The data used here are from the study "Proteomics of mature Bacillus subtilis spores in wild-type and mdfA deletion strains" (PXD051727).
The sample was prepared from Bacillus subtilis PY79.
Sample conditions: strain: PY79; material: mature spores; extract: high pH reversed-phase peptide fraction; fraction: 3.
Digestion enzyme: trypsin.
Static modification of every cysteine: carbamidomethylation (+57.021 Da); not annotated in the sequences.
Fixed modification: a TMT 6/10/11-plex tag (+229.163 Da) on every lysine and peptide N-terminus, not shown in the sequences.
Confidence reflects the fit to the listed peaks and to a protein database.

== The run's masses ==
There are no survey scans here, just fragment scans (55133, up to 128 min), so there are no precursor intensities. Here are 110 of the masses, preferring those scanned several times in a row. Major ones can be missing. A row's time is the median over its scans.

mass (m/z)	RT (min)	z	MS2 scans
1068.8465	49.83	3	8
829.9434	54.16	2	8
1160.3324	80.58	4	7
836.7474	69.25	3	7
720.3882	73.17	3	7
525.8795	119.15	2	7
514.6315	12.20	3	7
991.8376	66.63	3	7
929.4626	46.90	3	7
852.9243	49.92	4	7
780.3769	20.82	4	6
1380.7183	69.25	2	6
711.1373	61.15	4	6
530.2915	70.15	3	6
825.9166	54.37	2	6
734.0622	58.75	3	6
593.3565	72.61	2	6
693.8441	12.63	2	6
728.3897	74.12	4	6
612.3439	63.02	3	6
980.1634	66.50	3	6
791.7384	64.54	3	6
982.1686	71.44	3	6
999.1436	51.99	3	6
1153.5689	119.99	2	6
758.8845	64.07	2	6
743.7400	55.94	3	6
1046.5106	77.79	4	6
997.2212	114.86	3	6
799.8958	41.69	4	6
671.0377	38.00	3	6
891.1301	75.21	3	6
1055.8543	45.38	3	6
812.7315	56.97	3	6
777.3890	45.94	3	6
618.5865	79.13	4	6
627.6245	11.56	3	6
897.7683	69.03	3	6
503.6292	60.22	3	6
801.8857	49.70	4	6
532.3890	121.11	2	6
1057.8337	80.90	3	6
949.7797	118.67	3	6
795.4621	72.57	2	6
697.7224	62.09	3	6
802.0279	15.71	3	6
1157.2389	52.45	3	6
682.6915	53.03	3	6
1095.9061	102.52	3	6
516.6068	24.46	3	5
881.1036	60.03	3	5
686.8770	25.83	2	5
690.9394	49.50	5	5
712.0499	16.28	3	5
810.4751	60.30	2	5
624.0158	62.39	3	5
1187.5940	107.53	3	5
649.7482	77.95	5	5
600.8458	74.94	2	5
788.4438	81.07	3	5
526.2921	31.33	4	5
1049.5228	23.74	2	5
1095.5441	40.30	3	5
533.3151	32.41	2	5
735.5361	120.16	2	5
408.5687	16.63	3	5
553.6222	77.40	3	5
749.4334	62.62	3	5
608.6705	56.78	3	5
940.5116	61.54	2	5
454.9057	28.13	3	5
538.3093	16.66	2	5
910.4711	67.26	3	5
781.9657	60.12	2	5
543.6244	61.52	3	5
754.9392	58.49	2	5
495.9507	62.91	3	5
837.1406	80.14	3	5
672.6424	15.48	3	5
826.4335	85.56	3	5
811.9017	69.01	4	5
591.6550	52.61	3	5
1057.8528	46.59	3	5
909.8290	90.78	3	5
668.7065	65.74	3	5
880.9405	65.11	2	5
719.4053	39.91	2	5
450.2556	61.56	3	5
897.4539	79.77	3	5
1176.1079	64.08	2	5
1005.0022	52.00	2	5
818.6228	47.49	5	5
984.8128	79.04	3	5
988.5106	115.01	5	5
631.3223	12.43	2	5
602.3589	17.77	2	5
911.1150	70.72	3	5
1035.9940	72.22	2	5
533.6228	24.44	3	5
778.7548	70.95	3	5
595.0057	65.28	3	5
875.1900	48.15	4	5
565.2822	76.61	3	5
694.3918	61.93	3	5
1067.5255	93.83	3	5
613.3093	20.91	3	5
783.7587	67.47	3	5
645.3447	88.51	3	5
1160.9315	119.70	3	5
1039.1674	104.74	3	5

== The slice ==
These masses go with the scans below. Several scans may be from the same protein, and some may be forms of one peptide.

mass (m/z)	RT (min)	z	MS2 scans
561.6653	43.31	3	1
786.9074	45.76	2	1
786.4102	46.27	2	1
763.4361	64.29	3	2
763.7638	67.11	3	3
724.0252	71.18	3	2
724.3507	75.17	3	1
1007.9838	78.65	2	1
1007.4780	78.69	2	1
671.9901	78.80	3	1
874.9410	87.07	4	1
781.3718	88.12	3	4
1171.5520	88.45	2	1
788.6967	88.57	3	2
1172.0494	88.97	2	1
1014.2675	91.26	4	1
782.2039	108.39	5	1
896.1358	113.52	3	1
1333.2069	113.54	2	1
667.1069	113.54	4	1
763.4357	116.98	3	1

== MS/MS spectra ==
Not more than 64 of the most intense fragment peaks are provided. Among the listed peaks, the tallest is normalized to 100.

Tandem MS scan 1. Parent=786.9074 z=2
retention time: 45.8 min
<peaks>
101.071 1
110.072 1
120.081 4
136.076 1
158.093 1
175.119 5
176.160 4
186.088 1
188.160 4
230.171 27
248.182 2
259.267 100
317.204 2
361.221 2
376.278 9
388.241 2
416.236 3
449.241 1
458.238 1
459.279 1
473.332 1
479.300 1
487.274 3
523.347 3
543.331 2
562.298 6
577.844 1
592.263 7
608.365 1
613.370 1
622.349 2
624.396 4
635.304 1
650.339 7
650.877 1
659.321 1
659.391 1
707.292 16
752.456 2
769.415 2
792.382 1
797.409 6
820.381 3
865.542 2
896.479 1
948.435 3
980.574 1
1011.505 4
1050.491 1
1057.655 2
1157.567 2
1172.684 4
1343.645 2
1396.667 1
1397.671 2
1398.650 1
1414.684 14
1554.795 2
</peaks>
Marked peaks:
376.278	y1 +K
523.347	y2 +F
624.396	y3 +T
752.456	y4 +Q
865.542	y5 +I
980.574	y6 +D
317.204	b1 +S
592.263	b3 +CD
707.292	b4 +D
820.381	b5 +I
948.435	b6 +Q
449.241	a2
792.382	a5
101.071	imm Q
120.081	imm F
230.171	tag ion
Candidate: SCDDIQTFK isolated at M+1
Match confidence: very strong, 99%

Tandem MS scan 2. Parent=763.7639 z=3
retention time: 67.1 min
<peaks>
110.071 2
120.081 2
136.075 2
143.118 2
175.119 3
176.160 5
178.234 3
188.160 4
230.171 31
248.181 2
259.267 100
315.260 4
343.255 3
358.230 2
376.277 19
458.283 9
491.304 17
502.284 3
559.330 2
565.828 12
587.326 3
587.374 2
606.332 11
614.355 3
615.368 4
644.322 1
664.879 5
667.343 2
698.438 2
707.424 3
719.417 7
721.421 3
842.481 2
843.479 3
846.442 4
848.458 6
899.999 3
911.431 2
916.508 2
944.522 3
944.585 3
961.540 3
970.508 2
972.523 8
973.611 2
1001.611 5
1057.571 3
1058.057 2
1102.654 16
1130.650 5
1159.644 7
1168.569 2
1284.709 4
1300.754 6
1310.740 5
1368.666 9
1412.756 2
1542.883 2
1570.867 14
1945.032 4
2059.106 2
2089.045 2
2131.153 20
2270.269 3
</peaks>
Marked peaks:
376.277	y1 +K
491.304	y2 +D
606.332	y3 +N[+0.9840]
719.417	y4 +L
848.458	y5 +E
961.540	y6 +L
1159.644	y8 +PT
916.508	y12^2
343.255	b1 +L
458.283	b2 +D
587.326	b3 +E
944.585	b4 +K
1001.611	b5 +G
1130.650	b6 +E
565.828	b6^2
614.355	b7^2 +P
664.879	b8^2 +T
721.421	b9^2 +L
1570.867	b10 +E
842.481	b11^2 +L
899.999	b12^2 +N[+0.9840]
944.522	y6-17
843.479	y11-17^2
1310.740	b8-18
315.260	a1
559.330	a3
973.611	a5
1102.654	a6
1542.883	a10
230.171	tag ion
Candidate: LDEKGEPTLELN[+0.9840]DK
Match confidence: very strong, 99%

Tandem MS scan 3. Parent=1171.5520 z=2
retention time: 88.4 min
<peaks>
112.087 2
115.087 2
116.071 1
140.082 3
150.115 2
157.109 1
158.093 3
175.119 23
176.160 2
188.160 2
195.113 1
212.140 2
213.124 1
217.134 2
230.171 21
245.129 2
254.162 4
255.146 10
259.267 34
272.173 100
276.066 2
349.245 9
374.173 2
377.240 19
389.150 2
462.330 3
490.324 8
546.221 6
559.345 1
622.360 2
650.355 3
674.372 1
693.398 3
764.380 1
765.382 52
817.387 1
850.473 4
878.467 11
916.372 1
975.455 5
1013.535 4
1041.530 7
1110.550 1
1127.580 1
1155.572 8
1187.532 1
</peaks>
Marked peaks:
175.119	y1 +R
272.173	y2 +P
817.387	y7
975.455	y9 +GT
1187.532	y11 +PD
377.240	b1 +F
490.324	b2 +I
650.355	b3 +C
765.382	b4 +D
878.467	b5 +I
1041.530	b6 +Y
1155.572	b7 +N
157.109	y1-18
158.093	y1-17
254.162	y2-18
255.146	y2-17
349.245	a1
462.330	a2
622.360	a3
850.473	a5
1013.535	a6
1127.580	a7
217.134	PF-28 internal
245.129	PF internal
276.066	CD internal
374.173	PFE internal
389.150	ICD internal
546.221	PFEGD internal
112.087	imm R-17
230.171	tag ion
Candidate: FICDIYNPDGTPFEGDPR
Match confidence: very strong, 99%

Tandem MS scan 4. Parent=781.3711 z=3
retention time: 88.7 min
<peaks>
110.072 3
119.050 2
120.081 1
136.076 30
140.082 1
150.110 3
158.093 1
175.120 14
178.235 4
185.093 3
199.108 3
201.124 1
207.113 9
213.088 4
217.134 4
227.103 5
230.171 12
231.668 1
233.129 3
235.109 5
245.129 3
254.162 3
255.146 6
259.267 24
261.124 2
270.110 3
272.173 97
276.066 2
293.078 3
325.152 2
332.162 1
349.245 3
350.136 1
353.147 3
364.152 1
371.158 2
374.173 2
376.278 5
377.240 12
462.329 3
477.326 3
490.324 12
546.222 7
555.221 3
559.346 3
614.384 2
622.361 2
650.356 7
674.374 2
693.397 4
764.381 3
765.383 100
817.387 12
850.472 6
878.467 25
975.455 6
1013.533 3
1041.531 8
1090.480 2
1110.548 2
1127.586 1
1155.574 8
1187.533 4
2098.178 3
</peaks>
Same neutral mass as scan 3, in a different charge state and at about the same time. Recurring here: scan 3's b5, b6, b7, y1, y2, y7, y9 and y11.
Marked peaks:
175.120	y1 +R
272.173	y2 +P
817.387	y7
975.455	y9 +GT
1090.480	y10 +D
1187.533	y11 +P
377.240	b1 +F
490.324	b2 +I
650.356	b3 +C
765.383	b4 +D
878.467	b5 +I
1041.531	b6 +Y
1155.574	b7 +N
158.093	y1-17
254.162	y2-18
255.146	y2-17
349.245	a1
462.329	a2
622.361	a3
850.472	a5
1013.533	a6
1127.586	a7
185.093	PD-28 internal
199.108	TP internal
213.088	PD internal
217.134	PF-28 internal
245.129	PF internal
270.110	PDG internal
276.066	CD internal
371.158	PDGT internal
374.173	PFE internal
546.222	PFEGD internal
120.081	imm F
136.076	imm Y
230.171	tag ion
Candidate: FICDIYNPDGTPFEGDPR
Match confidence: very strong, 99%

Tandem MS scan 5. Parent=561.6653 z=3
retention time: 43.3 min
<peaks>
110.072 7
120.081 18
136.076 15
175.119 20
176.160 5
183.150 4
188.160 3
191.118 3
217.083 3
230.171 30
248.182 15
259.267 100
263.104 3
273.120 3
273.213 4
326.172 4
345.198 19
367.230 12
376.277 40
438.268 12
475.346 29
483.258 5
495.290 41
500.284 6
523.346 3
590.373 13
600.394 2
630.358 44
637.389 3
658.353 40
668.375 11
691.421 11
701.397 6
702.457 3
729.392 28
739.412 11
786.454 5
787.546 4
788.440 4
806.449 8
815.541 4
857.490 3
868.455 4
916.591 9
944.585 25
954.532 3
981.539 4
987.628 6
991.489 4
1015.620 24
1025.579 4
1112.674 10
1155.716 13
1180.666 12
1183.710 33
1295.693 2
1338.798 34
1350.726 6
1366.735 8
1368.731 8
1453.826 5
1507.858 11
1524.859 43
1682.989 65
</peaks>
Marked peaks:
175.119	y1 +R
500.284	y4 +PID
668.375	y6 +PA
739.412	y7 +A
868.455	y8 +E
981.539	y9 +L
1338.798	y10 +K
345.198	b1 +N[+0.9840]
702.457	b2 +K
815.541	b3 +L
944.585	b4 +E
1015.620	b5 +A
1112.674	b6 +P
1183.710	b7 +A
273.120	y2-17
483.258	y4-17
787.546	a3
916.591	a4
987.628	a5
1155.716	a7
1682.989	p
326.172	PID internal
600.394	KLE internal
230.171	tag ion
Candidate: N[+0.9840]KLEAPAPIDR
Match confidence: very strong, 99%

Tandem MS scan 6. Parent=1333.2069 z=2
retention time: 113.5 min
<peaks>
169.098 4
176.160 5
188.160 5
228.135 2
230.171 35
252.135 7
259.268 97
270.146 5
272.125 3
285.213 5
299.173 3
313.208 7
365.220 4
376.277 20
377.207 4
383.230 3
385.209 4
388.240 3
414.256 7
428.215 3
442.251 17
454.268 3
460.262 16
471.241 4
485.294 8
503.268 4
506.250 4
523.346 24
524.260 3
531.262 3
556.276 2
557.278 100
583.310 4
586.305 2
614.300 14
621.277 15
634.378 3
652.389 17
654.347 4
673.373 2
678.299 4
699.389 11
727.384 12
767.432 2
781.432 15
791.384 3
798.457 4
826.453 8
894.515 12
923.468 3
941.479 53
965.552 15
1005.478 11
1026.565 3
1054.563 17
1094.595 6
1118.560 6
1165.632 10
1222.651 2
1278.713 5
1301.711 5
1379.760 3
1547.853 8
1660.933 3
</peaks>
Marked peaks:
376.277	y1 +K
523.346	y2 +F
652.389	y3 +E
781.432	y4 +E
894.515	y5 +L
965.552	y6 +A
1094.595	y7 +E
1165.632	y8 +A
1278.713	y9 +L
1379.760	y10 +T
1547.853	y12 +PA
1660.933	y13 +L
377.207	b1 +M[+15.9949]
506.250	b2 +E
621.277	b3 +N[+0.9840]
678.299	b4 +G
791.384	b5 +I
1005.478	b7 +VD
1118.560	b8 +L
634.378	y3-18
442.251	b2-64
557.278	b3-64
614.300	b4-64
727.384	b5-64
826.453	b6-64
941.479	b7-64
1054.563	b8-64
1222.651	b10-64
252.135	PAT-18 internal
270.146	PAT internal
272.125	AEA internal
383.230	LPAT internal
385.209	N[+0.9840]GIV internal
454.268	PATLA internal
583.310	PATLAE internal
230.171	tag ion
Candidate: M[+15.9949]EN[+0.9840]GIVDLPATLAEALEEFK
Match confidence: very strong, 99%

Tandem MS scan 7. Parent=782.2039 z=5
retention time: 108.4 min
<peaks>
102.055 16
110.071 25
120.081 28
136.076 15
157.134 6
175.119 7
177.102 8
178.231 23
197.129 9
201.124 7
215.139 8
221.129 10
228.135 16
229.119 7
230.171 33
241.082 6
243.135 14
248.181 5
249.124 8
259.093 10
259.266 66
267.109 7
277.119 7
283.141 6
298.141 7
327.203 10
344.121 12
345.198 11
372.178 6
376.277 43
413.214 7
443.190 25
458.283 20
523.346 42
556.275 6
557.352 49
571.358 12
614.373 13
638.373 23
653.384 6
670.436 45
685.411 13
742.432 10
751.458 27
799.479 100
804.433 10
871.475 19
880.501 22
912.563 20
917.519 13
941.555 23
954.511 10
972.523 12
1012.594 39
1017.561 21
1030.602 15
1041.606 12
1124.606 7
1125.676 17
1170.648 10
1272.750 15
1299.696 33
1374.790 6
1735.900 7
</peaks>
Marked peaks:
376.277	y1 +K
523.346	y2 +F
638.373	y3 +D
751.458	y4 +I
880.501	y5 +E
1017.561	y6 +H
1299.696	y9 +PGQ
1735.900	y13
345.198	b1 +D
458.283	b2 +I
557.352	b3 +V
670.436	b4 +L
799.479	b5 +E
912.563	b6 +L
1041.606	b7 +E
1170.648	b8 +E
201.124	EV-28 internal
215.139	LE-28 internal
229.119	EV internal
241.082	EE-18 internal
243.135	LE internal
249.124	FE-28 internal
259.093	EE internal
267.109	HE internal
277.119	FE internal
283.141	PGQ internal
372.178	ELE internal
102.055	imm E
110.071	imm H
120.081	imm F
230.171	tag ion
Candidate: DIVLELEEMGFEIEASHHEVAPGQHEIDFK
Match confidence: strong, 90%

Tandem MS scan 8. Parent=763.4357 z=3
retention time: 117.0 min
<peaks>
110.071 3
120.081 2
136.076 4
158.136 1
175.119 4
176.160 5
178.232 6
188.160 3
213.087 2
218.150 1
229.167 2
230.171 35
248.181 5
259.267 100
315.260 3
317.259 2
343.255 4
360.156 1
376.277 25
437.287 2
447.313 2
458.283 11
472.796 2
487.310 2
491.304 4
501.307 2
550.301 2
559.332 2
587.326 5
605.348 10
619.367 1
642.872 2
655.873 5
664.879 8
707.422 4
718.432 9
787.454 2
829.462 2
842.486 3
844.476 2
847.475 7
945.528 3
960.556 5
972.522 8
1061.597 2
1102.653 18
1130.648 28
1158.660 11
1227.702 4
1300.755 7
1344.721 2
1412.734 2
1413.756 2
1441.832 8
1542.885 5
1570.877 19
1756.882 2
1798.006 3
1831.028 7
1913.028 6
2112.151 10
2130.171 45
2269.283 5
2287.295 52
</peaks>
Against scan 2, this peptide measures about 0.98 Da lighter. Shared peaks include scan 2's b2, b3, b6, b8^2, b10, b11^2, y1 and y2. Shifted by that mass: that scan's y3 to 605.348, y4 to 718.432, y5 to 847.475, y6 to 960.556, y8 to 1158.660.
Marked peaks:
376.277	y1 +K
491.304	y2 +D
605.348	y3 +N
718.432	y4 +L
847.475	y5 +E
960.556	y6 +L
1158.660	y8 +PT
1344.721	y10 +GE
1831.028	y12 +EK
343.255	b1 +L
458.283	b2 +D
587.326	b3 +E
472.796	b4^2 +K
501.307	b5^2 +G
1130.648	b6 +E
1227.702	b7 +P
664.879	b8^2 +T
1441.832	b9 +L
1570.877	b10 +E
842.486	b11^2 +L
1798.006	b12 +N
1913.028	b13 +D
829.462	y5-18
655.873	b8-18^2
315.260	a1
559.332	a3
1102.653	a6
1542.885	a10
230.171	tag ion
Candidate: LDEKGEPTLELNDK
Match confidence: very strong, 99%

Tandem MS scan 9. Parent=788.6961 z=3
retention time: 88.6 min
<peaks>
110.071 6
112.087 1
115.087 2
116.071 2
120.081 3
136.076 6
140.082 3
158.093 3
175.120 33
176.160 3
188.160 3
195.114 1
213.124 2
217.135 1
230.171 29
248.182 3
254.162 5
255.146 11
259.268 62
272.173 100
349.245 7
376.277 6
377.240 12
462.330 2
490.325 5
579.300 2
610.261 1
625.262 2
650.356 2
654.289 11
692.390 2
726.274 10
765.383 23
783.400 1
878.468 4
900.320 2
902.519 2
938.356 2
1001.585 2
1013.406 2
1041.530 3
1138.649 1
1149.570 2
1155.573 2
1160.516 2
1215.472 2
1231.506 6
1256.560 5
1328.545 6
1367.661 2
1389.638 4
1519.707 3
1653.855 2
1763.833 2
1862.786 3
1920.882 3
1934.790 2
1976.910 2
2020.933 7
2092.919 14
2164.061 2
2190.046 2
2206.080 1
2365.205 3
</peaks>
Against scan 4, the neutral mass is about 21.98 Da heavier. Recurring here: scan 4's b2, b3, b4, b5, b6, b7, y1 and y2.
Marked peaks:
175.120	y1 +R
272.173	y2 +P
377.240	b1 +F
490.325	b2 +I
650.356	b3 +C
765.383	b4 +D
878.468	b5 +I
1041.530	b6 +Y
1155.573	b7 +N
1389.638	b9 +PD[+21.9819]
1920.882	b14
2092.919	b16 +GD
158.093	y1-17
254.162	y2-18
255.146	y2-17
349.245	a1
462.330	a2
112.087	imm R-17
120.081	imm F
136.076	imm Y
230.171	tag ion
Candidate: FICDIYNPDGTPFEGDPR and a sodium ion in place of a proton (+21.982 Da), position not fixed by the fragments
Match confidence: strong, 90%

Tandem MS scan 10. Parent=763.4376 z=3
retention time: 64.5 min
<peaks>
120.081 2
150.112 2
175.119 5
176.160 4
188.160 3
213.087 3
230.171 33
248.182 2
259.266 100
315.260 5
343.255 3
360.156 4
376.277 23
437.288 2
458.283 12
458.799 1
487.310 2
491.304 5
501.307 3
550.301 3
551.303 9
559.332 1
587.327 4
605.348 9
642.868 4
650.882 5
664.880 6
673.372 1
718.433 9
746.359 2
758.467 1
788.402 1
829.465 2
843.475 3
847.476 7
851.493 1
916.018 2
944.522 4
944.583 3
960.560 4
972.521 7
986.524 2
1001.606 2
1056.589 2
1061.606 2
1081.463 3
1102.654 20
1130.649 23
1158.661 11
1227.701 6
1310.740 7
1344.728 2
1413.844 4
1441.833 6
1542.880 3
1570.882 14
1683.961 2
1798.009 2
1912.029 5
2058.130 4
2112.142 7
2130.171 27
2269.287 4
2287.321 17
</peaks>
Same precursor as scan 8, but 52 min earlier. The peaks in common include that scan's y1, y2, y3, y4, y5, y6, y8 and y10.
Marked peaks:
376.277	y1 +K
491.304	y2 +D
605.348	y3 +N
718.433	y4 +L
847.476	y5 +E
960.560	y6 +L
1061.606	y7 +T
1158.661	y8 +P
1344.728	y10 +GE
851.493	y11^2 +K
916.018	y12^2 +E
343.255	b1 +L
458.283	b2 +D
587.327	b3 +E
944.583	b4 +K
1001.606	b5 +G
501.307	b5^2
1130.649	b6 +E
1227.701	b7 +P
664.880	b8^2 +T
1441.833	b9 +L
1570.882	b10 +E
1683.961	b11 +L
1798.009	b12 +N
829.465	y5-18
1310.740	b8-18
315.260	a1
559.332	a3
1102.654	a6
1413.844	a9
1542.880	a10
673.372	EKGE internal
230.171	tag ion
Candidate: LDEKGEPTLELNDK
Match confidence: very strong, 99%

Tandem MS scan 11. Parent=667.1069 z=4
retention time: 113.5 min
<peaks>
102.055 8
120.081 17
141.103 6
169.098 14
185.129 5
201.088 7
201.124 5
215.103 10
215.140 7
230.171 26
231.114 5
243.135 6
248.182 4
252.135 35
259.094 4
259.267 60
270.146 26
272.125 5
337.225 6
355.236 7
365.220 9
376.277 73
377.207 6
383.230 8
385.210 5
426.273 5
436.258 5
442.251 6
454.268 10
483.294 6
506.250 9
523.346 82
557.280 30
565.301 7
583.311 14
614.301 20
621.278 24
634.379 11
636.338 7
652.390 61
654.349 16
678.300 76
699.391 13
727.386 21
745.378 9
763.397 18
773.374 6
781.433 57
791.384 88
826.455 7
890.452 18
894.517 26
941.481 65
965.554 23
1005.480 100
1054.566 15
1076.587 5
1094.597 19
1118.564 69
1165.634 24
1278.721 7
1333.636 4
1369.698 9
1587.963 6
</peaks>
The same neutral mass as scan 6, at another charge and at about the same time. Recurring here: scan 6's y2, y3, y4, y5, y6, y7, y8 and y9.
Marked peaks:
376.277	y1 +K
523.346	y2 +F
652.390	y3 +E
781.433	y4 +E
894.517	y5 +L
965.554	y6 +A
1094.597	y7 +E
1165.634	y8 +A
1278.721	y9 +L
377.207	b1 +M[+15.9949]
506.250	b2 +E
621.278	b3 +N[+0.9840]
678.300	b4 +G
791.384	b5 +I
890.452	b6 +V
1005.480	b7 +D
1118.564	b8 +L
634.379	y3-18
1076.587	y7-18
442.251	b2-64
557.280	b3-64
614.301	b4-64
727.386	b5-64
773.374	b5-18
826.455	b6-64
941.481	b7-64
1054.566	b8-64
1369.698	b11-18
141.103	PA-28 internal
169.098	PA internal
185.129	LA internal
201.088	AE internal
215.103	VD internal
215.140	TL internal
243.135	LE internal
252.135	PAT-18 internal
259.094	EE internal
270.146	PAT internal
272.125	AEA internal
383.230	LPAT internal
385.210	N[+0.9840]GIV internal
454.268	PATLA internal
583.311	PATLAE internal
102.055	imm E
120.081	imm F
230.171	tag ion
Candidate: M[+15.9949]EN[+0.9840]GIVDLPATLAEALEEFK
Match confidence: very strong, 99%

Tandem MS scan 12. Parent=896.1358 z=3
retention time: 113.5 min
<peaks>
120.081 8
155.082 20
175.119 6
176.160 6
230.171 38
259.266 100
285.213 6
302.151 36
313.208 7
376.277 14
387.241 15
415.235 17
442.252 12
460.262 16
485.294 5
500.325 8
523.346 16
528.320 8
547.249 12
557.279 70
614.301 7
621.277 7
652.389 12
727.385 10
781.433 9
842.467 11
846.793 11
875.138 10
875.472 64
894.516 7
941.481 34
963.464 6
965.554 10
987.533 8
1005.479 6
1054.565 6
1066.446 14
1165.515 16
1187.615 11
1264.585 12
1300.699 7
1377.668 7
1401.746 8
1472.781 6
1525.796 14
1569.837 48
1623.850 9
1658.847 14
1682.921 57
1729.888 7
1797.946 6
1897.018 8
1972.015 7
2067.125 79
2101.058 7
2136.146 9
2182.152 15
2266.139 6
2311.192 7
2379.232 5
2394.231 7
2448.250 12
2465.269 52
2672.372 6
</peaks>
Compared with scan 6, this peptide measures about 20.99 Da heavier. Shared peaks include scan 6's y1, y2, y3, y4, y5 and y6.
Marked peaks:
376.277	y1 +K
523.346	y2 +F
652.389	y3 +E
781.433	y4 +E
894.516	y5 +L
965.554	y6 +A
1187.615	y8 +AE[+21.9819]
1300.699	y9 +L
1401.746	y10 +T
1472.781	y11 +A
1569.837	y12 +P
1682.921	y13 +L
1797.946	y14 +D
1897.018	y15 +V
2067.125	y17 +GI
442.252	b2-64
120.081	imm F
230.171	tag ion
Candidate: M[+15.9949]ENGIVDLPATLAEALEEFK with a sodium ion in place of a proton (+21.982 Da); the site is not settled
Match confidence: strong, 90%

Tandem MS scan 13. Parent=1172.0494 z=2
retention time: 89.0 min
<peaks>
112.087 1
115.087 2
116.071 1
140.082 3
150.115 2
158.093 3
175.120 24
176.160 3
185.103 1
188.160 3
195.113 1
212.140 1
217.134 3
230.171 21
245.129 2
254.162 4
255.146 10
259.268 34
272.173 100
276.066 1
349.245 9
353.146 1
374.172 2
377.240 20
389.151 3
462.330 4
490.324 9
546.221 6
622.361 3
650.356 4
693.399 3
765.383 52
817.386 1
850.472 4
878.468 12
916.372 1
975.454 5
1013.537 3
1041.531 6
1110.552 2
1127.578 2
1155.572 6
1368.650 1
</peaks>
Marked peaks:
175.120	y1 +R
272.173	y2 +P
817.386	y7
975.454	y9 +GT
377.240	b1 +F
490.324	b2 +I
650.356	b3 +C
765.383	b4 +D
878.468	b5 +I
1041.531	b6 +Y
1155.572	b7 +N
158.093	y1-17
254.162	y2-18
255.146	y2-17
349.245	a1
462.330	a2
622.361	a3
850.472	a5
1013.537	a6
1127.578	a7
217.134	PF-28 internal
245.129	PF internal
276.066	CD internal
374.172	PFE internal
389.151	ICD internal
546.221	PFEGD internal
112.087	imm R-17
230.171	tag ion
Candidate: FICDIYNPDGTPFEGDPR isolated at M+1
Match confidence: very strong, 99%

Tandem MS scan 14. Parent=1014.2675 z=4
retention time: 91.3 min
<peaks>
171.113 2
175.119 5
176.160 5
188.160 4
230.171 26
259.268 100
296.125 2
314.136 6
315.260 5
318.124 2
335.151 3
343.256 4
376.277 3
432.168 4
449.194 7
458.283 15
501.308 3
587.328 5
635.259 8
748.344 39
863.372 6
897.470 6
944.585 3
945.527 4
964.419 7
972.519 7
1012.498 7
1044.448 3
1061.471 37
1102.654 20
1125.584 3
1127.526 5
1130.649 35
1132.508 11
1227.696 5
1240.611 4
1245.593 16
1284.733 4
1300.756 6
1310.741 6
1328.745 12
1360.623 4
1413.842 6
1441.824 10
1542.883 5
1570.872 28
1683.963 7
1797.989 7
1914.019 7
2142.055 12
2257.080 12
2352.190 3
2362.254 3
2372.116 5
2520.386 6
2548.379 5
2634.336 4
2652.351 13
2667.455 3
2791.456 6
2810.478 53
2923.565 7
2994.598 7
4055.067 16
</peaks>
Compared with scan 10, this peptide measures about 1765.75 Da heavier. The peaks in common include scan 10's b3, b4, b5^2, b6, b7, b9, b10 and b11. Shifted by that mass: scan 10's y1 to 2142.055 (y17 here), y2 to 2257.080 (y18 here).
Marked peaks:
175.119	y1 +R
335.151	y2 +C
449.194	y3 +N
635.259	y5 +GE
748.344	y6 +L
863.372	y7 +D
964.419	y8 +T
1061.471	y9 +P
1132.508	y10 +A
1245.593	y11 +L
1360.623	y12 +D
2142.055	y17
2257.080	y18 +D
343.256	b1 +L
458.283	b2 +D
587.328	b3 +E
944.585	b4 +K
501.308	b5^2 +G
1130.649	b6 +E
1227.696	b7 +P
1328.745	b8 +T
1441.824	b9 +L
1570.872	b10 +E
1683.963	b11 +L
318.124	y2-17
432.168	y3-17
1044.448	y9-17
1310.741	b8-18
315.260	a1
1102.654	a6
1300.756	a8
1413.842	a9
1542.883	a10
171.113	LG internal
296.125	PTD-18 internal
314.136	PTD internal
230.171	tag ion
Candidate: LDEKGEPTLELNDKGGYFDLAPTDLGENCR
Match confidence: strong, 90%

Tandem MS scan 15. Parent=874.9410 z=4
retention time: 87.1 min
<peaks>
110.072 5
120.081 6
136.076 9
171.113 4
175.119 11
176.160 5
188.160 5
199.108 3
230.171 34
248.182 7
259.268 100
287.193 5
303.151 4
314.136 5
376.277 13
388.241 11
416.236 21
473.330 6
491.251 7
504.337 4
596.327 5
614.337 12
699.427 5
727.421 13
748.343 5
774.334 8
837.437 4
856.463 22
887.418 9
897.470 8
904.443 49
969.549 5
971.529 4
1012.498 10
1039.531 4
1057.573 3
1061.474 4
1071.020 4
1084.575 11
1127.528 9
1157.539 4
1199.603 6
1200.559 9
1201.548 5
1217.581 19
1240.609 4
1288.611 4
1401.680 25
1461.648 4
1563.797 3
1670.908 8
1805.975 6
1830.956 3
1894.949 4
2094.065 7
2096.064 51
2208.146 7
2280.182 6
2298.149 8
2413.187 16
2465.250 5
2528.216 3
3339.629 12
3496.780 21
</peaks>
Marked peaks:
175.119	y1 +R
491.251	y3 +CR
303.151	y4^2 +N
904.443	y7 +LGE
1217.581	y10 +PTD
1288.611	y11 +A
2298.149	y18
2413.187	y19 +D
2528.216	y20 +N[+0.9840]
287.193	b1 +G
416.236	b2 +E
614.337	b4 +PT
727.421	b5 +L
856.463	b6 +E
969.549	b7 +L
1084.575	b8 +N[+0.9840]
1199.603	b9 +D
1670.908	b12 +KGG
2096.064	b15 +YFD
2280.182	b17 +LA
774.334	y6-17
887.418	y7-17
596.327	b4-18
1039.531	b15-18^2
388.241	a2
699.427	a5
171.113	LG internal
199.108	PT internal
314.136	PTD internal
120.081	imm F
136.076	imm Y
230.171	tag ion
Candidate: GEPTLELN[+0.9840]DKGGYFDLAPTDLGENCRR
Match confidence: very strong, 99%

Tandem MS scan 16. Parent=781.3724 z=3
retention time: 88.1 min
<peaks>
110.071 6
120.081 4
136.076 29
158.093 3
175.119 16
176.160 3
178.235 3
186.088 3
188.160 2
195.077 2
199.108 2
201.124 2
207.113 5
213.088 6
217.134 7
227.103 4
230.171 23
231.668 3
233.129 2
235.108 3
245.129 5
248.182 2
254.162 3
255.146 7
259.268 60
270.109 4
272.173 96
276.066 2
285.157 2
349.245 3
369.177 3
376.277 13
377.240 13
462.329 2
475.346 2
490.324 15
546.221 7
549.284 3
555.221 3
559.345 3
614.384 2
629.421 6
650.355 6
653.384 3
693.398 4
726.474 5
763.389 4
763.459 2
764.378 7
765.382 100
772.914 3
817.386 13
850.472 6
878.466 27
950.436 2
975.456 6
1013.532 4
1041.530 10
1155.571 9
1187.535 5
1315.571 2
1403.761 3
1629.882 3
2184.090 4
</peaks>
The same precursor as scan 4. Shared peaks include that scan's b5, b6, b7, y1, y2, y7, y9 and y11.
Marked peaks:
175.119	y1 +R
272.173	y2 +P
817.386	y7
975.456	y9 +GT
1187.535	y11 +PD
377.240	b1 +F
490.324	b2 +I
650.355	b3 +C
765.382	b4 +D
878.466	b5 +I
1041.530	b6 +Y
1155.571	b7 +N
158.093	y1-17
254.162	y2-18
255.146	y2-17
349.245	a1
462.329	a2
850.472	a5
1013.532	a6
199.108	TP internal
213.088	PD internal
217.134	PF-28 internal
245.129	PF internal
270.109	PDG internal
276.066	CD internal
546.221	PFEGD internal
120.081	imm F
136.076	imm Y
230.171	tag ion
Candidate: FICDIYNPDGTPFEGDPR
Match confidence: very strong, 99%

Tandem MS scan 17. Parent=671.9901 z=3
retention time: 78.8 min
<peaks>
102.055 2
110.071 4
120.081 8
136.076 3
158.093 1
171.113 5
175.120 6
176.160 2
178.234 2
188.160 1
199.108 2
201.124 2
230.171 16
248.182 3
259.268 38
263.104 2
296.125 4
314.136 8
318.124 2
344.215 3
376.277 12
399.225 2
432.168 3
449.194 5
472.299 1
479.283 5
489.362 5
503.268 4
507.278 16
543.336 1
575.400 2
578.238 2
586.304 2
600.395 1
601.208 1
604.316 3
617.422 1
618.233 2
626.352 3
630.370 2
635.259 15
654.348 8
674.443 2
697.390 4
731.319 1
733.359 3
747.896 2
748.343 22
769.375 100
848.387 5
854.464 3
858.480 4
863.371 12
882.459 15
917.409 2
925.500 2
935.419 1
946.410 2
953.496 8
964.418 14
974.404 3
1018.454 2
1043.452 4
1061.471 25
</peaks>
Relative to scan 14, the neutral mass is about 2040.09 Da lighter. Recurring here: that scan's y1, y3, y5, y6, y7, y8 and y9.
Marked peaks:
175.120	y1 +R
449.194	y3 +NC
578.238	y4 +E
635.259	y5 +G
748.343	y6 +L
863.371	y7 +D
964.418	y8 +T
1061.471	y9 +P
344.215	b2 +GG
507.278	b3 +Y
654.348	b4 +F
769.375	b5 +D
882.459	b6 +L
953.496	b7 +A
158.093	y1-17
318.124	y2-17
432.168	y3-17
618.233	y5-17
731.319	y6-17
946.410	y8-18
1043.452	y9-18
479.283	a3
626.352	a4
854.464	a6
925.500	a7
171.113	LG internal
199.108	PT internal
263.104	FD internal
296.125	PTD-18 internal
314.136	PTD internal
102.055	imm E
120.081	imm F
136.076	imm Y
230.171	tag ion
Candidate: GGYFDLAPTDLGENCR
Match confidence: very strong, 99%

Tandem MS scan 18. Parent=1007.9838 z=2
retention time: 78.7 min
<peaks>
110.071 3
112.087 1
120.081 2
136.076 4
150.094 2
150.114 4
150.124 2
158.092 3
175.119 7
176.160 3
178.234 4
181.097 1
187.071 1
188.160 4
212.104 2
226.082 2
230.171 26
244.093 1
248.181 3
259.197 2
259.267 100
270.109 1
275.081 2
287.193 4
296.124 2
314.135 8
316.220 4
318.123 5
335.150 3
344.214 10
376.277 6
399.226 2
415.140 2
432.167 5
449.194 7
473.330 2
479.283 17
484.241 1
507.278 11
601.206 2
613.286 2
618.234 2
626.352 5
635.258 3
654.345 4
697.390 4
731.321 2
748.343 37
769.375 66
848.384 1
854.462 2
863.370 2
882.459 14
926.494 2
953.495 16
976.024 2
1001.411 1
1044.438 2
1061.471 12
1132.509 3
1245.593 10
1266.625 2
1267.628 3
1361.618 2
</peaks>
Marked peaks:
175.119	y1 +R
335.150	y2 +C
449.194	y3 +N
635.258	y5 +GE
748.343	y6 +L
863.370	y7 +D
1061.471	y9 +PT
1132.509	y10 +A
1245.593	y11 +L
287.193	b1 +G
344.214	b2 +G
507.278	b3 +Y
654.345	b4 +F
769.375	b5 +D
882.459	b6 +L
953.495	b7 +A
1266.625	b10 +PTD
158.092	y1-17
318.123	y2-17
432.167	y3-17
618.234	y5-17
731.321	y6-17
1044.438	y9-17
259.197	a1
316.220	a2
479.283	a3
626.352	a4
854.462	a6
187.071	GE internal
226.082	EN-18 internal
244.093	EN internal
275.081	NC internal
296.124	PTD-18 internal
314.135	PTD internal
484.241	PTDLG internal
613.286	PTDLGE internal
112.087	imm R-17
120.081	imm F
136.076	imm Y
230.171	tag ion
1267.628	b10 isotope
Candidate: GGYFDLAPTDLGENCR isolated at M+1
Match confidence: very strong, 99%

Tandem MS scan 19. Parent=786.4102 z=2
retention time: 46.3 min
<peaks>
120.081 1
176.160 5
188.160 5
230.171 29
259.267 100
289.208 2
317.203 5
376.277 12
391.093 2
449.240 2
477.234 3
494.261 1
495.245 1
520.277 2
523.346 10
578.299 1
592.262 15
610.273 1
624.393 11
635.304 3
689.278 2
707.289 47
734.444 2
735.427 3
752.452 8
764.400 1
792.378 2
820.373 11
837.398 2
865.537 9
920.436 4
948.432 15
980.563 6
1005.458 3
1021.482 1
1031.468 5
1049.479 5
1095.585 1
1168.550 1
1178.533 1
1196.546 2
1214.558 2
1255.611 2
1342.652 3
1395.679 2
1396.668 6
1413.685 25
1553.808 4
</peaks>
Marked peaks:
376.277	y1 +K
523.346	y2 +F
624.393	y3 +T
752.452	y4 +Q
865.537	y5 +I
980.563	y6 +D
1095.585	y7 +D
1255.611	y8 +C
317.203	b1 +S
477.234	b2 +C
592.262	b3 +D
707.289	b4 +D
820.373	b5 +I
948.432	b6 +Q
1049.479	b7 +T
1196.546	b8 +F
734.444	y4-18
735.427	y4-17
689.278	b4-18
1031.468	b7-18
1178.533	b8-18
289.208	a1
449.240	a2
792.378	a5
920.436	a6
1021.482	a7
1168.550	a8
391.093	CDD internal
120.081	imm F
230.171	tag ion
Candidate: SCDDIQTFK
Match confidence: very strong, 99%

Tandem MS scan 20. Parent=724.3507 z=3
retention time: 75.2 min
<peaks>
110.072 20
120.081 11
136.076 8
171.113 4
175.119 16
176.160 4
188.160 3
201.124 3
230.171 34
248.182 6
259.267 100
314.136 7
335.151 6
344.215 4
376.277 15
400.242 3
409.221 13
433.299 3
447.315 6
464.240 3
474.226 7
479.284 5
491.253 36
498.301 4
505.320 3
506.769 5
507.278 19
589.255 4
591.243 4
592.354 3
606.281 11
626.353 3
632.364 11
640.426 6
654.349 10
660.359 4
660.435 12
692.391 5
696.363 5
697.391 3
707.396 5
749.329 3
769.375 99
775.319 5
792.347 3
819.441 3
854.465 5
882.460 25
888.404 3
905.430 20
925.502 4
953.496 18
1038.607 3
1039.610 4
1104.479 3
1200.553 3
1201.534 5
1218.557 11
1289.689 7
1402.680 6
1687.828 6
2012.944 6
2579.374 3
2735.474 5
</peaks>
Compared with scan 17, this peptide measures about 157.08 Da heavier. Shared peaks include that scan's b2, b3, b4, b5, b6, b7 and y1. Shifted by that mass: scan 17's y3 to 606.281 (y4 here), y5 to 792.347 (y6 here), y6 to 905.430 (y7 here), y9 to 1218.557 (y10 here).
Marked peaks:
175.119	y1 +R
491.253	y3 +CR
606.281	y4 +N[+0.9840]
792.347	y6 +GE
905.430	y7 +L
1218.557	y10 +PTD
1402.680	y12 +LA
344.215	b2 +GG
507.278	b3 +Y
654.349	b4 +F
769.375	b5 +D
882.460	b6 +L
953.496	b7 +A
474.226	y3-17
589.255	y4-17
775.319	y6-17
888.404	y7-17
1104.479	y9-17
1200.553	y10-18
1201.534	y10-17
479.284	a3
626.353	a4
854.465	a6
925.502	a7
171.113	LG internal
314.136	PTD internal
120.081	imm F
136.076	imm Y
230.171	tag ion
Candidate: GGYFDLAPTDLGEN[+0.9840]CRR
Match confidence: very strong, 99%

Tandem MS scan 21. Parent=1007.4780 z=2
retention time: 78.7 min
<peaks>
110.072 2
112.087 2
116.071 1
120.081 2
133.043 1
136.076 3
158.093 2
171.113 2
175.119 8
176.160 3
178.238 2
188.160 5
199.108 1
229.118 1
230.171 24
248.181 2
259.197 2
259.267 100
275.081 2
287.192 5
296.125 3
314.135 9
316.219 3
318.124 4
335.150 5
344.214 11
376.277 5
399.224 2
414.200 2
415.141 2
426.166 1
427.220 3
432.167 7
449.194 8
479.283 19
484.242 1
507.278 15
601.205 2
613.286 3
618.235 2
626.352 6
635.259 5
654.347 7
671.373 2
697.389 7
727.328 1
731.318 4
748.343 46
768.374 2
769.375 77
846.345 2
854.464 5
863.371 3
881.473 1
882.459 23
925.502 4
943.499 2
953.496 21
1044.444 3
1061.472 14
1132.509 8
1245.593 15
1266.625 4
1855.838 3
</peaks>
The same neutral mass as scan 17, in a different charge state and at about the same time. Shared peaks include scan 17's b6, b7, y1, y3, y5, y6, y7 and y9.
Marked peaks:
175.119	y1 +R
335.150	y2 +C
449.194	y3 +N
635.259	y5 +GE
748.343	y6 +L
863.371	y7 +D
1061.472	y9 +PT
1132.509	y10 +A
1245.593	y11 +L
287.192	b1 +G
344.214	b2 +G
507.278	b3 +Y
654.347	b4 +F
769.375	b5 +D
882.459	b6 +L
953.496	b7 +A
1266.625	b10 +PTD
158.093	y1-17
318.124	y2-17
432.167	y3-17
618.235	y5-17
731.318	y6-17
846.345	y7-17
1044.444	y9-17
259.197	a1
316.219	a2
479.283	a3
626.352	a4
854.464	a6
925.502	a7
171.113	LG internal
199.108	PT internal
229.118	DL internal
275.081	NC internal
296.125	PTD-18 internal
314.135	PTD internal
414.200	LGEN internal
426.166	YFD internal
427.220	PTDL internal
484.242	PTDLG internal
613.286	PTDLGE internal
112.087	imm R-17
120.081	imm F
133.043	imm C(cam)
136.076	imm Y
230.171	tag ion
Candidate: GGYFDLAPTDLGENCR
Match confidence: very strong, 99%

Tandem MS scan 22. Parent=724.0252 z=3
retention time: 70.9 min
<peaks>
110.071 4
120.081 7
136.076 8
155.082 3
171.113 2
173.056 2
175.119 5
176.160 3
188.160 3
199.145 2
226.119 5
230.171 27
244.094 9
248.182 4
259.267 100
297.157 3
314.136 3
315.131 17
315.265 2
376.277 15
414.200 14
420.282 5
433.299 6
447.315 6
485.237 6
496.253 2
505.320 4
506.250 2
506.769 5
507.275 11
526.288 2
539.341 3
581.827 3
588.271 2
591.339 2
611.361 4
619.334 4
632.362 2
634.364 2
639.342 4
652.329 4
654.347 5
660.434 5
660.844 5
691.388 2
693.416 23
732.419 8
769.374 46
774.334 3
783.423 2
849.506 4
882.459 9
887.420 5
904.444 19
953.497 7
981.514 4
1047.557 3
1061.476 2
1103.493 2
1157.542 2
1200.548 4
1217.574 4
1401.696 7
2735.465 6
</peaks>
Against scan 20, this peptide measures about 0.98 Da lighter. The peaks in common include scan 20's b3, b4, b5, b6, b7 and y1. Moved by the same mass: scan 20's y7 to 904.444, y10 to 1217.574, y12 to 1401.696.
Marked peaks:
175.119	y1 +R
904.444	y7
1217.574	y10 +PTD
1401.696	y12 +LA
507.275	b3 +GGY
654.347	b4 +F
769.374	b5 +D
882.459	b6 +L
953.497	b7 +A
588.271	y4-17
774.334	y6-17
887.420	y7-17
1103.493	y9-17
1200.548	y10-17
314.136	PTD internal
414.200	LGEN internal
120.081	imm F
136.076	imm Y
230.171	tag ion
Candidate: GGYFDLAPTDLGENCRR
Match confidence: strong, 90%

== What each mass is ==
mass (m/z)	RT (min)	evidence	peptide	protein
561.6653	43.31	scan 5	N[+0.9840]KLEAPAPIDR	glnA
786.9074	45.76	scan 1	SCDDIQTFK isolated at M+1	glnA
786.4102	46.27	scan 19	SCDDIQTFK	glnA
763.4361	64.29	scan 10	LDEKGEPTLELNDK	glnA
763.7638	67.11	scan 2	LDEKGEPTLELN[+0.9840]DK	glnA
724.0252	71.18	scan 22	GGYFDLAPTDLGENCRR	glnA
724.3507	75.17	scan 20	GGYFDLAPTDLGEN[+0.9840]CRR	glnA
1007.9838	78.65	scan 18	GGYFDLAPTDLGENCR isolated at M+1	glnA
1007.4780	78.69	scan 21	GGYFDLAPTDLGENCR	glnA
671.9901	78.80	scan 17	GGYFDLAPTDLGENCR	glnA
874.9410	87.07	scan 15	GEPTLELN[+0.9840]DKGGYFDLAPTDLGENCRR	glnA
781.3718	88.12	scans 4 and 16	FICDIYNPDGTPFEGDPR	glnA
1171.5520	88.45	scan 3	FICDIYNPDGTPFEGDPR	glnA
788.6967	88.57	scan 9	FICDIYNPDGTPFEGDPR, carrying a sodium ion in place of a proton (+21.982 Da) at an undetermined site	glnA
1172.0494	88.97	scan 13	FICDIYNPDGTPFEGDPR isolated at M+1	glnA
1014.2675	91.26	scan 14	LDEKGEPTLELNDKGGYFDLAPTDLGENCR	glnA
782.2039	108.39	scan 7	DIVLELEEMGFEIEASHHEVAPGQHEIDFK	glnA
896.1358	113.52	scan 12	M[+15.9949]ENGIVDLPATLAEALEEFK and a sodium ion in place of a proton (+21.982 Da), position not fixed by the fragments	glnA
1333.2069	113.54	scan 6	M[+15.9949]EN[+0.9840]GIVDLPATLAEALEEFK	glnA
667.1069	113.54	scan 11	M[+15.9949]EN[+0.9840]GIVDLPATLAEALEEFK	glnA
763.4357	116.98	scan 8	LDEKGEPTLELNDK	glnA

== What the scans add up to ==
- Scans 1, 2, 3, 4, 5, 6, 7, 8, 9, 10, 11, 12, 13, 14, 15, 16, 17, 18, 19, 20, 21 and 22: 10 peptides of Glutamine synthetase (glnA, P12425). These scans cover residues 92-109, 140-200, 207-215, 360-370 and 381-400 of its 444 residues.